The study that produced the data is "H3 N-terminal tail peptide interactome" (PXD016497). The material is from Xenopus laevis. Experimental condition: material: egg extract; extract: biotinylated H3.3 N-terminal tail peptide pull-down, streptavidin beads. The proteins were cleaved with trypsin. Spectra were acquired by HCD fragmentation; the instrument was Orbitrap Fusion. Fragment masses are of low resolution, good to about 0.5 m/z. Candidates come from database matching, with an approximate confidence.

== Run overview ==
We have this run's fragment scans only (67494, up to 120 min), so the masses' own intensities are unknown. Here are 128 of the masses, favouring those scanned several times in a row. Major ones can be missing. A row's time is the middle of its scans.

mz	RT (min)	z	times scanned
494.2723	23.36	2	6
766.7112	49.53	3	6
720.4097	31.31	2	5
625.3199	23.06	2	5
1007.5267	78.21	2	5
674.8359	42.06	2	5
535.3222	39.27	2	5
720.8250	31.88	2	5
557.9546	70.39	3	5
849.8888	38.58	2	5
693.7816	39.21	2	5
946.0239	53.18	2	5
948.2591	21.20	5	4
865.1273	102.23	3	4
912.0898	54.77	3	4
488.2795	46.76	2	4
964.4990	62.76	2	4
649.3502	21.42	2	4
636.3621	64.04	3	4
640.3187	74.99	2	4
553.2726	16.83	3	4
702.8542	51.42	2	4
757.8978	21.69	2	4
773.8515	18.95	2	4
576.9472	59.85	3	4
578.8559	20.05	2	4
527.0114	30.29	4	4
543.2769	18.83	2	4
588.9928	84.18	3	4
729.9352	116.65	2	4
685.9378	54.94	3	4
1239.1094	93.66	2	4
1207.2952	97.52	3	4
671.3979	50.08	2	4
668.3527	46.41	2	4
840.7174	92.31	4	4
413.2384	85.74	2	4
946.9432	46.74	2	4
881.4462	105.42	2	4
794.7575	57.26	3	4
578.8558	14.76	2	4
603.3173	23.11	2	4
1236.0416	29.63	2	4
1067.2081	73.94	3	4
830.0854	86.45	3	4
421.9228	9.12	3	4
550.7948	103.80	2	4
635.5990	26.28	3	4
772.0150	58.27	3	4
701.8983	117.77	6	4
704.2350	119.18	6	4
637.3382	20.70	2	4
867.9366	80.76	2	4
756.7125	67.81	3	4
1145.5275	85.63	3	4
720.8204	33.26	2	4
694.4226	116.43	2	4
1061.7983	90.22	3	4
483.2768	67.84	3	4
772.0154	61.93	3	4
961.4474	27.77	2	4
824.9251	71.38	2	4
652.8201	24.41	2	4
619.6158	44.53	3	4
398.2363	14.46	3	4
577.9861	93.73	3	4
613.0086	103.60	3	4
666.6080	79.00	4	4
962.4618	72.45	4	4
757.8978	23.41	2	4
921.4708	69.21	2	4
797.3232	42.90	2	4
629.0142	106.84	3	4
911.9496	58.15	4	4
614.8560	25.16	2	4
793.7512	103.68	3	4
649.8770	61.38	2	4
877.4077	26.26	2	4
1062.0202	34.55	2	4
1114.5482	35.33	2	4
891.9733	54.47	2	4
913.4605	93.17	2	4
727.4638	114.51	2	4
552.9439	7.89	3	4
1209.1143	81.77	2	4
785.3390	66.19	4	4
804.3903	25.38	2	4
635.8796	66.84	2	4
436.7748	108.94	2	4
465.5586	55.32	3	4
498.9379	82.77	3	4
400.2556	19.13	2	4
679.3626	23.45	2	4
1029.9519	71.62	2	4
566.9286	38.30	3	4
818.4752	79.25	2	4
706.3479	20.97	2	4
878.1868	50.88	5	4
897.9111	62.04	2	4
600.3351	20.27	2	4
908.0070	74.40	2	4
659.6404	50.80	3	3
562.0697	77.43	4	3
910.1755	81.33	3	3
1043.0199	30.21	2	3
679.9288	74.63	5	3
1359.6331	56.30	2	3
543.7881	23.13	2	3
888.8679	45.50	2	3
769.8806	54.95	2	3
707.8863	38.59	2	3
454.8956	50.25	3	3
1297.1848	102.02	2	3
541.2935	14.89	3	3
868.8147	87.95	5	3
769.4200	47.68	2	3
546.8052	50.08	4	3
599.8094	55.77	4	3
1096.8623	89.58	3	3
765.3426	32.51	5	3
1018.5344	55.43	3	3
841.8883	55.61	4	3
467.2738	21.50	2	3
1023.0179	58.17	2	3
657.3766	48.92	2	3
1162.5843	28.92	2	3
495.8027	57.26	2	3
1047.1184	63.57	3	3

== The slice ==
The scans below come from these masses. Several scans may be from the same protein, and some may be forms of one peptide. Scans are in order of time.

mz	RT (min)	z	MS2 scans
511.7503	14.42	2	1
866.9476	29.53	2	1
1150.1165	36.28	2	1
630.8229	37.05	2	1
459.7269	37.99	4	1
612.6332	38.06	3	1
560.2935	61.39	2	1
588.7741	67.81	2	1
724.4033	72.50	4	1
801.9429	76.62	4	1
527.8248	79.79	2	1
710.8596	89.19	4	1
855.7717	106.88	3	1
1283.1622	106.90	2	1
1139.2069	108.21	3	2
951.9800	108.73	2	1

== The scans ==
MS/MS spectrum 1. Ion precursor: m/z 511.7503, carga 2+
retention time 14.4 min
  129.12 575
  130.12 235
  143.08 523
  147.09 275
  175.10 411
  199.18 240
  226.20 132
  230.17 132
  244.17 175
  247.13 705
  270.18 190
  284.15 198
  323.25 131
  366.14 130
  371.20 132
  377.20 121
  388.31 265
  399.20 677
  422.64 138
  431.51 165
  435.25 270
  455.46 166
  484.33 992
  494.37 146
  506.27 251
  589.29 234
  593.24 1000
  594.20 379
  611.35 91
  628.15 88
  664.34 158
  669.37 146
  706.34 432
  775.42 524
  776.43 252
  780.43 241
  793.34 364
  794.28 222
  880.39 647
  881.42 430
What each peak is: 593.24 is y5; 880.39 is y8; 143.08 is b2; 706.34 is y6; 881.42 is y8 isotope; 175.10 is y1; 594.20 is y5 isotope; 793.34 is y7; 388.31 is y7-H2O++; 506.27 is y4; 794.28 is y7 isotope; 230.17 is b3; 377.20 is y3
Assignment: AASSLSECVR (99%)
From: MGC83495 protein (vwa5a.2.L, Q6IND5)

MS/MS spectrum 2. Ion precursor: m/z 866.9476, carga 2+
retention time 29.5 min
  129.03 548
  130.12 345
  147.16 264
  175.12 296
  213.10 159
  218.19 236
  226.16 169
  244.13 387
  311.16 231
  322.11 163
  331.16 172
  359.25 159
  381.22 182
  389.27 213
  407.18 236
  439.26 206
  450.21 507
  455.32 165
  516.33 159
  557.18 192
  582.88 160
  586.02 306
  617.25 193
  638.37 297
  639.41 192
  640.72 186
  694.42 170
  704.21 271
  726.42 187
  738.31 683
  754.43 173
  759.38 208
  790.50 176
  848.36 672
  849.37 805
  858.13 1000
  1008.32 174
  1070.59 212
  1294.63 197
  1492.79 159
What each peak is: 858.13 is parent-H2O++; 129.03 is y1-H2O; 638.37 is b6-NH3; 147.16 is y1; 407.18 is b8++; 218.19 is y2; 1070.59 is b10; 439.26 is b4; 1294.63 is y12; 726.42 is b7; 754.43 is y14++; 331.16 is y3; 226.16 is b2; 322.11 is b3-H2O; 516.33 is y5
Assignment: KPNVSEASEQFGQLAK (99%)
From: Coagulation factor VIII L homeolog (f8a1.L, A0JMS8)

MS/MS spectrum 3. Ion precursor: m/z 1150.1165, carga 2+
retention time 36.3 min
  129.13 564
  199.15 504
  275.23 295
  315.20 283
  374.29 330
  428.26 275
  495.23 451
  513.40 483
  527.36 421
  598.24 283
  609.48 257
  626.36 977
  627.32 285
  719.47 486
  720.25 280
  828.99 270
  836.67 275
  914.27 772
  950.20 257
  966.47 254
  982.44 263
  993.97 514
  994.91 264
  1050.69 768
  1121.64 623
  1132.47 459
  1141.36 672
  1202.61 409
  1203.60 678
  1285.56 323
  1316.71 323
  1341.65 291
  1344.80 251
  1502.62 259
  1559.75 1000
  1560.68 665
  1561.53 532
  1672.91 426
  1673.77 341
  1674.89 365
What each peak is: 1559.75 is y14; 626.36 is b6; 1050.69 is y19++; 1560.68 is y14 isotope; 129.13 is y1-H2O; 993.97 is y18++; 199.15 is b2; 719.47 is y6; 513.40 is b5; 495.23 is b5-H2O; 1672.91 is y15; 1202.61 is y10; 1673.77 is y15 isotope; 374.29 is y3; 1316.71 is y11; 275.23 is y2; 627.32 is b6 isotope; 836.67 is b9-NH3 or y15++; 982.44 is b10; 1502.62 is y13; 609.48 is b6-NH3
Assignment: VVISNLIGGENPEEKSEEVKK as its M+1 isotope (99%)
From: MGC83495 protein (vwa5a.2.L, Q6IND5)

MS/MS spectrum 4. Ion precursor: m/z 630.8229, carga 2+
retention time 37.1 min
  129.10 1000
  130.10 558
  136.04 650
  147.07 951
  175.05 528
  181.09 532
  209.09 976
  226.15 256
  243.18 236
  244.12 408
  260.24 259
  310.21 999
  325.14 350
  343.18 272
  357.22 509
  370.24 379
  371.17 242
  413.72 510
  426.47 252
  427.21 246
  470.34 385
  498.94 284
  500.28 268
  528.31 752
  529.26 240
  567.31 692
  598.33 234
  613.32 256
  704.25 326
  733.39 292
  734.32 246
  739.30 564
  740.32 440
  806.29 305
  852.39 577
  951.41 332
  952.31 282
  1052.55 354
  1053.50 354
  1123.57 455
What each peak is: 129.10 is y1-H2O; 310.21 is y2; 209.09 is b2; 147.07 is y1; 528.31 is b5; 136.04 is immonium Y; 852.39 is b8; 739.30 is b7; 181.09 is a2; 1123.57 is y10; 370.24 is b7++; 1052.55 is y9; 951.41 is b9; 733.39 is y6; 500.28 is a5; 529.26 is b5 isotope
Assignment: HADGFPNLVYK (99%)
From: Methyltransferase DDB_G0268948 (XB5885669.L, A0A1L8EX65)

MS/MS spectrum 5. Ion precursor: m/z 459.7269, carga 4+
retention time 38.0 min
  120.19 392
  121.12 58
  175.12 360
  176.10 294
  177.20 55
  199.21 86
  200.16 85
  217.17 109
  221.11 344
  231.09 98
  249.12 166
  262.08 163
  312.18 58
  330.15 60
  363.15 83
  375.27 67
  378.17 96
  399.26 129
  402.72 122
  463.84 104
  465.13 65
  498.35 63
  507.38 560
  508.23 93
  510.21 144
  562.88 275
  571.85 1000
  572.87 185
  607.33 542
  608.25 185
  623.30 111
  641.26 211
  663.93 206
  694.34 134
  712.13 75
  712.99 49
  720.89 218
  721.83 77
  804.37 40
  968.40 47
What each peak is: 571.85 is y9++; 507.38 is y8++; 607.33 is y10++; 120.19 is immonium F; 175.12 is y1; 221.11 is a2; 562.88 is y9-H2O++; 720.89 is y12++; 641.26 is y5; 663.93 is y11++; 249.12 is b2; 510.21 is b4; 694.34 is b6; 399.26 is y6++ or y10-H2O+++; 623.30 is b5; 463.84 is y7++; 231.09 is b2-H2O; 378.17 is b3-H2O; 498.35 is y8-H2O++; 312.18 is y2
Assignment: FTFNLAESERPTMHR (99%)
From: MGC83495 protein (vwa5a.2.L, Q6IND5)

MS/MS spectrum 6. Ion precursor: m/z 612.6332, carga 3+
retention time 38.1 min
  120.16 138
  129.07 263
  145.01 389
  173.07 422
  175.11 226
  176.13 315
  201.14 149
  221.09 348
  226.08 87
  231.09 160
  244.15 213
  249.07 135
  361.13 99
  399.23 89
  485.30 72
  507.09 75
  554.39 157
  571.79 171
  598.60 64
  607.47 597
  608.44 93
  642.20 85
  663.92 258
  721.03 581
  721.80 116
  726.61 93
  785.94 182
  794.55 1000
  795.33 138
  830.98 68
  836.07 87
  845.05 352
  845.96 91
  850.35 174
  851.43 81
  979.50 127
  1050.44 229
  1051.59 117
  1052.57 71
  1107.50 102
Same neutral mass as scan 5, at another charge and at about the same time. Shared peaks include scan 5's b2, y1, y8++, y9++, y10++, y11++ and y12++.
What each peak is: 794.55 is y13++; 607.47 is y10++; 721.03 is y12++; 845.05 is y14++; 221.09 is a2; 663.92 is y11++; 175.11 is y1; 571.79 is y9++; 231.09 is b2-H2O; 120.16 is immonium F; 249.07 is b2; 399.23 is y6++ or y10-H2O+++; 836.07 is y14-H2O++; 507.09 is y8++
Assignment: FTFNLAESERPTMHR (99%)
From: MGC83495 protein (vwa5a.2.L, Q6IND5)

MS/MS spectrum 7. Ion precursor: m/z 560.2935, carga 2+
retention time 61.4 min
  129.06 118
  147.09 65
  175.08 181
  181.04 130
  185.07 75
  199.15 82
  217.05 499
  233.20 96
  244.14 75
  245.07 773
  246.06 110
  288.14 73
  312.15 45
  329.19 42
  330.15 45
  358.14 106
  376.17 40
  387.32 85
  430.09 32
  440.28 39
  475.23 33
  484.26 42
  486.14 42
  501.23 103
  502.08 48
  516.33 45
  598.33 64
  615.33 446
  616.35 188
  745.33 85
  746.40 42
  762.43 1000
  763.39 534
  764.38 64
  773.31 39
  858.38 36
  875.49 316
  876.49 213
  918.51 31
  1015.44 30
What each peak is: 762.43 is y6; 245.07 is b2; 763.39 is y6 isotope; 217.05 is a2; 615.33 is y5; 875.49 is y7; 876.49 is y7 isotope; 616.35 is y5 isotope; 175.08 is y1; 358.14 is b3; 501.23 is y4; 387.32 is y3; 745.33 is y6-NH3; 288.14 is y2; 598.33 is y5-NH3; 330.15 is a3; 746.40 is y6-NH3 isotope; 484.26 is y4-NH3; 858.38 is y7-NH3
Assignment: DEIFNNVLR (99%)
From: MGC83495 protein (vwa5a.2.L, Q6IND5)

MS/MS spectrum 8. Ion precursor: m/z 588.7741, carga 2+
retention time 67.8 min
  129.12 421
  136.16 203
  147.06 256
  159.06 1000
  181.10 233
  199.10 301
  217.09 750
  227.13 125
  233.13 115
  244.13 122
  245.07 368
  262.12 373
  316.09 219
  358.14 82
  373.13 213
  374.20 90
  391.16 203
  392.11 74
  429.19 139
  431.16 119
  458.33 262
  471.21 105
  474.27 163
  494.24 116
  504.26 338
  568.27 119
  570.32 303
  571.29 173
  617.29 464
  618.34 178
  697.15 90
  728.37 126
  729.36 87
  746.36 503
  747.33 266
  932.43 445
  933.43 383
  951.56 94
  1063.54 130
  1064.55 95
What each peak is: 159.06 is immonium W; 217.09 is a2; 746.36 is y6; 617.29 is y5; 932.43 is y7; 129.12 is y1-H2O; 262.12 is y2; 245.07 is b2; 504.26 is y4; 747.33 is y6 isotope; 147.06 is y1; 373.13 is y3-H2O; 391.16 is y3; 618.34 is y5 isotope; 728.37 is y6-H2O; 227.13 is b2-H2O; 244.13 is y2-H2O; 431.16 is b3; 392.11 is y3 isotope
Assignment: DEWELLEDK (99%)
From: MGC83495 protein (vwa5a.2.L, Q6IND5)

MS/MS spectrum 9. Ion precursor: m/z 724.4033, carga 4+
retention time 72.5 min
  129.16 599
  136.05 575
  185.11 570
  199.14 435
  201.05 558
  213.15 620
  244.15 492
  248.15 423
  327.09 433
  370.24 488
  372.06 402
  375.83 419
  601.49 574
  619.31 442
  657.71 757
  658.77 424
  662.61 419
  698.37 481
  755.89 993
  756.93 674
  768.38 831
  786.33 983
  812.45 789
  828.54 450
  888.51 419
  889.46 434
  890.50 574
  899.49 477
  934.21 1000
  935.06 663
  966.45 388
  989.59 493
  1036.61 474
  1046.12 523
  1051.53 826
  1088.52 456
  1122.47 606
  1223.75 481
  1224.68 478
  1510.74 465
What each peak is: 934.21 is y18++; 755.89 is y14++; 786.33 is b7; 768.38 is b7-H2O; 1051.53 is y9; 812.45 is y15++; 1122.47 is y10; 129.16 is b2++ or y1-H2O; 136.05 is immonium Y; 890.50 is y17++; 370.24 is b3; 1223.75 is y11; 899.49 is b8; 1510.74 is y14; 1088.52 is b21++; 619.31 is y5; 248.15 is y2; 888.51 is y8
Assignment: KQIVETSIQSGVISSLTAYVAVNKETK as its M+1 isotope (99%)
From: MGC83495 protein (vwa5a.2.L, Q6IND5)

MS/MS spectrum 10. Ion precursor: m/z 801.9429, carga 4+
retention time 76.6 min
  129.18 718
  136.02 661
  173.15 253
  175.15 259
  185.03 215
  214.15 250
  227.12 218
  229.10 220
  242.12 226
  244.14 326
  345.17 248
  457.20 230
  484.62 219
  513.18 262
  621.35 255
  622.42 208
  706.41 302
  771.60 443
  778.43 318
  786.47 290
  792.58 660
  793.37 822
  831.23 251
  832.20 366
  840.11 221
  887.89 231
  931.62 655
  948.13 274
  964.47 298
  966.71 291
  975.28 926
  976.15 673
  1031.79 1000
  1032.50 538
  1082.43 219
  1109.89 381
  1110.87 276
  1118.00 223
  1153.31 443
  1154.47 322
What each peak is: 1031.79 is y19++; 975.28 is y18++; 129.18 is y1-H2O; 136.02 is immonium Y; 931.62 is y17++; 771.60 is b7 or b15++; 1153.31 is y22++; 1109.89 is y21++; 831.23 is y15++; 214.15 is a2; 887.89 is y16++; 457.20 is y4; 242.12 is b2; 229.10 is y4++ or y2-NH3
Assignment: QIVETSIQSGVISSLTAYVAVNKETKNPVK as its M+1 isotope (85%); else something else (15%)
From: MGC83495 protein (vwa5a.2.L, Q6IND5)

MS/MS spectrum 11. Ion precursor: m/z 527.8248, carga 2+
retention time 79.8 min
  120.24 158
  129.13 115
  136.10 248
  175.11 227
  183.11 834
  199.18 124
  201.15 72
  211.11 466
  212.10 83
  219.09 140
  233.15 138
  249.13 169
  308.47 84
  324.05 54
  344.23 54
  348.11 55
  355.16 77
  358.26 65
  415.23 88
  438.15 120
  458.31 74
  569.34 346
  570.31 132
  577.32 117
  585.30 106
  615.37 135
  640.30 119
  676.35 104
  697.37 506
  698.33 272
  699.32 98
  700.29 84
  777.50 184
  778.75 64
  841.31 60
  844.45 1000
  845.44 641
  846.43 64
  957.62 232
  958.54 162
What each peak is: 844.45 is y8; 183.11 is a2; 845.44 is y8 isotope; 697.37 is y7; 211.11 is b2; 569.34 is y5; 698.33 is y7 isotope; 957.62 is y9; 175.11 is y1; 958.54 is y9 isotope; 120.24 is immonium F; 570.31 is y5 isotope; 640.30 is y6; 415.23 is b4; 458.31 is a5; 358.26 is b3
Assignment: PLFGAPIALR (99%)
From: MGC83495 protein (vwa5a.2.L, Q6IND5)

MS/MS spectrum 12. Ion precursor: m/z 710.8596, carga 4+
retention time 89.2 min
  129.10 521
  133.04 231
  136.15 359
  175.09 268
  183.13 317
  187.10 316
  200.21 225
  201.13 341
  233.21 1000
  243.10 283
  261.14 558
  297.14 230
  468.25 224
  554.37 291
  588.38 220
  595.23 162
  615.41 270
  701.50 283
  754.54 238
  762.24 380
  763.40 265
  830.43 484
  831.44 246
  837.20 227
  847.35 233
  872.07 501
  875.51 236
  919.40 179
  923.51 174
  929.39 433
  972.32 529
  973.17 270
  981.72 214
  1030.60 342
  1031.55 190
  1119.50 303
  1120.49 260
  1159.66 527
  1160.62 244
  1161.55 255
Compared with scan 7, this peptide measures about 1720.84 Da heavier. Recurring here: scan 7's y1, y5, y6 and y7.
What each peak is: 972.32 is y16++; 872.07 is y14++; 762.24 is y6; 136.15 is immonium Y; 201.13 is a2; 1119.50 is y9; 243.10 is b5++; 615.41 is y5; 175.09 is y1; 1120.49 is y9 isotope; 1161.55 is b21-H2O++; 875.51 is y7; 468.25 is b5-NH3; 919.40 is b17++ or y15-H2O++
Assignment: VEQGAEGQVSLAYNFKDEIFNNVLR (90%)
From: MGC83495 protein (vwa5a.2.L, Q6IND5)

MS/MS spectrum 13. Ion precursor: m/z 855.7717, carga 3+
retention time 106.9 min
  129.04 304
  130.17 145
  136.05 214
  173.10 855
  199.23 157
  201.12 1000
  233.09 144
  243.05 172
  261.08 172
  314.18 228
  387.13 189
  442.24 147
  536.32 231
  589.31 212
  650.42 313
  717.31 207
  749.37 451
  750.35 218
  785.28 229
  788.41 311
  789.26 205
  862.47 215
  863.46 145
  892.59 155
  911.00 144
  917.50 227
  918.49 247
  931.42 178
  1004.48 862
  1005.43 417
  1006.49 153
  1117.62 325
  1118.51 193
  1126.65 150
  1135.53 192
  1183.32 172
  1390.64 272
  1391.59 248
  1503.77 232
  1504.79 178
What each peak is: 201.12 is b2; 1004.48 is y9; 173.10 is a2; 1005.43 is y9 isotope; 1117.62 is y10; 788.41 is y7; 129.04 is y1-H2O; 1390.64 is y13; 1391.59 is y13 isotope; 1503.77 is y14; 314.18 is b3; 917.50 is y8; 136.05 is immonium Y; 589.31 is y5; 717.31 is y6; 789.26 is y7 isotope; 1118.51 is y10 isotope; 1504.79 is y14 isotope; 1183.32 is y21++; 1126.65 is y20++
Assignment: SLIPYFQNVLGTDISEAQIEEAK (90%)
From: Methyltransferase DDB_G0268948 (XB5885669.L, A0A1L8EX65)

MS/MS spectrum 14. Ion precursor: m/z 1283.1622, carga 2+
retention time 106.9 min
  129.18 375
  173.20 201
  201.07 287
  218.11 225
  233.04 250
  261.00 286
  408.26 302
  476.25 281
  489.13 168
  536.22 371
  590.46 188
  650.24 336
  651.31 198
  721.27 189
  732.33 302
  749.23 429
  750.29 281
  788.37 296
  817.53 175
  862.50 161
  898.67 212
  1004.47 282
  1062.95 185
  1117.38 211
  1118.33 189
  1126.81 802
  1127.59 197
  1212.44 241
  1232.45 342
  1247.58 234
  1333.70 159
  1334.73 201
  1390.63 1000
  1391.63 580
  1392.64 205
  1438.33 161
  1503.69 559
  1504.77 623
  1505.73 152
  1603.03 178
The same neutral mass as scan 13, in a different charge state and at about the same time. The peaks in common include that scan's b2, y7, y9, y13, y14 and y20++.
What each peak is: 1390.63 is y13; 1126.81 is y20++; 1504.77 is y14 isotope; 1391.63 is y13 isotope; 1503.69 is y14; 129.18 is y1-H2O; 1232.45 is y11; 788.37 is y7; 201.07 is b2; 1004.47 is y9; 476.25 is y4; 218.11 is y2; 1117.38 is y10 or y20-H2O++; 173.20 is a2; 721.27 is b6; 1333.70 is b12 or y12
Assignment: SLIPYFQNVLGTDISEAQIEEAK (99%)
From: Methyltransferase DDB_G0268948 (XB5885669.L, A0A1L8EX65)

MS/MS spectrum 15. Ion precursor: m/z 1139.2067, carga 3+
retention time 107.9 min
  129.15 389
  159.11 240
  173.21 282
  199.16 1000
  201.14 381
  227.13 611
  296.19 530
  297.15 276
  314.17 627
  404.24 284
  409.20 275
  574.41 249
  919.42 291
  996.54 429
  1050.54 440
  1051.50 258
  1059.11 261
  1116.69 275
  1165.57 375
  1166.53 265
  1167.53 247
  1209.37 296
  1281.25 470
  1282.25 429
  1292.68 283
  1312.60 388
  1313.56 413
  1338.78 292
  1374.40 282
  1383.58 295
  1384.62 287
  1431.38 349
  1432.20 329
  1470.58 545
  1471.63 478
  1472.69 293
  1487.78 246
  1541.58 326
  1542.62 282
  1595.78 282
What each peak is: 199.16 is a2; 314.17 is b3; 227.13 is b2; 1470.58 is y13; 296.19 is b3-H2O; 1471.63 is y13 isotope; 1281.25 is y23++; 1050.54 is y9; 129.15 is y1-H2O; 1312.60 is y11; 1165.57 is y10; 1431.38 is y26++; 1541.58 is y14; 1209.37 is y21++; 1383.58 is y12; 1338.78 is y24++; 919.42 is y8; 1384.62 is y12 isotope; 404.24 is y3; 1292.68 is b24++; 1374.40 is y25++; 1542.62 is y14 isotope; 409.20 is b4-H2O; 1166.53 is y10 isotope; 1059.11 is y19++; 1051.50 is y9 isotope; 574.41 is y5; 159.11 is immonium W
Assignment: LISLQNADGSWNLDAEFASAFDMSEEGLKEK (99%)
From: MGC83495 protein (vwa5a.2.L, Q6IND5)

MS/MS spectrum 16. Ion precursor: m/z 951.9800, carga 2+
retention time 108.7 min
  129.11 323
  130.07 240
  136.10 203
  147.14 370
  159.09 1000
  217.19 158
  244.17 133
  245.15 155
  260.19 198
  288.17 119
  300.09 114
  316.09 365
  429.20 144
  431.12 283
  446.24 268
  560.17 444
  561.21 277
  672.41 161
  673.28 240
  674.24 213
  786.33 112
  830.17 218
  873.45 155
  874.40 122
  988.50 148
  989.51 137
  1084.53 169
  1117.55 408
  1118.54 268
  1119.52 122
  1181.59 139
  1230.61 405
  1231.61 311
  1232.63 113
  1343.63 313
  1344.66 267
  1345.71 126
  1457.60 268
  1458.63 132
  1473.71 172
Compared with scan 8, the neutral mass is about 726.41 Da heavier. Shared peaks include that scan's b2, b3 and y1. Shifted by that mass: that scan's y2 to 988.50 (y8 here), y3 to 1117.55 (y9 here), y4 to 1230.61 (y10 here), y5 to 1343.63 (y11 here).
What each peak is: 159.09 is immonium W; 560.17 is b4; 1117.55 is y9; 1230.61 is y10; 147.14 is y1; 129.11 is y1-H2O; 1343.63 is y11; 1231.61 is y10 isotope; 431.12 is b3; 1118.54 is y9 isotope; 1457.60 is b12; 446.24 is y3; 1344.66 is y11 isotope; 673.28 is b5; 830.17 is y13++; 260.19 is y2; 672.41 is y11++; 217.19 is a2; 873.45 is y7; 245.15 is b2; 988.50 is y8; 429.20 is y3-NH3; 1458.63 is b12 isotope; 786.33 is b6
Assignment: DEWELLEDKALDWIK (99%)
From: MGC83495 protein (vwa5a.2.L, Q6IND5)

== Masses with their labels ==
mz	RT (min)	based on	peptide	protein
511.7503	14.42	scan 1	AASSLSECVR	vwa5a.2.L
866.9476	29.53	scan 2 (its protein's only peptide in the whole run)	KPNVSEASEQFGQLAK	f8a1.L (rests on one peptide)
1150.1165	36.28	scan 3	VVISNLIGGENPEEKSEEVKK as its M+1 isotope	vwa5a.2.L
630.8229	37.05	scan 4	HADGFPNLVYK	Methyltransferase DDB_G0268948 (A0A1L8EX65)
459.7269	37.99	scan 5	FTFNLAESERPTMHR	vwa5a.2.L
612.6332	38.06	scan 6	FTFNLAESERPTMHR	vwa5a.2.L
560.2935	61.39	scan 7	DEIFNNVLR	vwa5a.2.L
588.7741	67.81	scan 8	DEWELLEDK	vwa5a.2.L
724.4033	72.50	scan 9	KQIVETSIQSGVISSLTAYVAVNKETK as its M+1 isotope	vwa5a.2.L
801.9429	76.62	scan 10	QIVETSIQSGVISSLTAYVAVNKETKNPVK as its M+1 isotope	vwa5a.2.L
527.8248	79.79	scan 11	PLFGAPIALR	vwa5a.2.L
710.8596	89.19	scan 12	VEQGAEGQVSLAYNFKDEIFNNVLR	vwa5a.2.L
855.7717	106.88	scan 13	SLIPYFQNVLGTDISEAQIEEAK	Methyltransferase DDB_G0268948 (A0A1L8EX65)
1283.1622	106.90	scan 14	SLIPYFQNVLGTDISEAQIEEAK	Methyltransferase DDB_G0268948 (A0A1L8EX65)
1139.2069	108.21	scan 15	LISLQNADGSWNLDAEFASAFDMSEEGLKEK	vwa5a.2.L
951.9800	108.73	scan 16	DEWELLEDKALDWIK	vwa5a.2.L

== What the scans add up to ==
- Scans 1, 3, 5, 6, 7, 8, 9, 10, 11, 12, 15 and 16: 11 peptides of MGC83495 protein (vwa5a.2.L, Q6IND5). These scans cover residues 506-545, 550-600, 609-618, 759-789, 818-832 and 835-844 of its 861 residues.
- Scans 4, 13 and 14: 2 peptides of Methyltransferase DDB_G0268948 (XB5885669.L, A0A1L8EX65). These scans cover residues 58-91 of its 270 residues.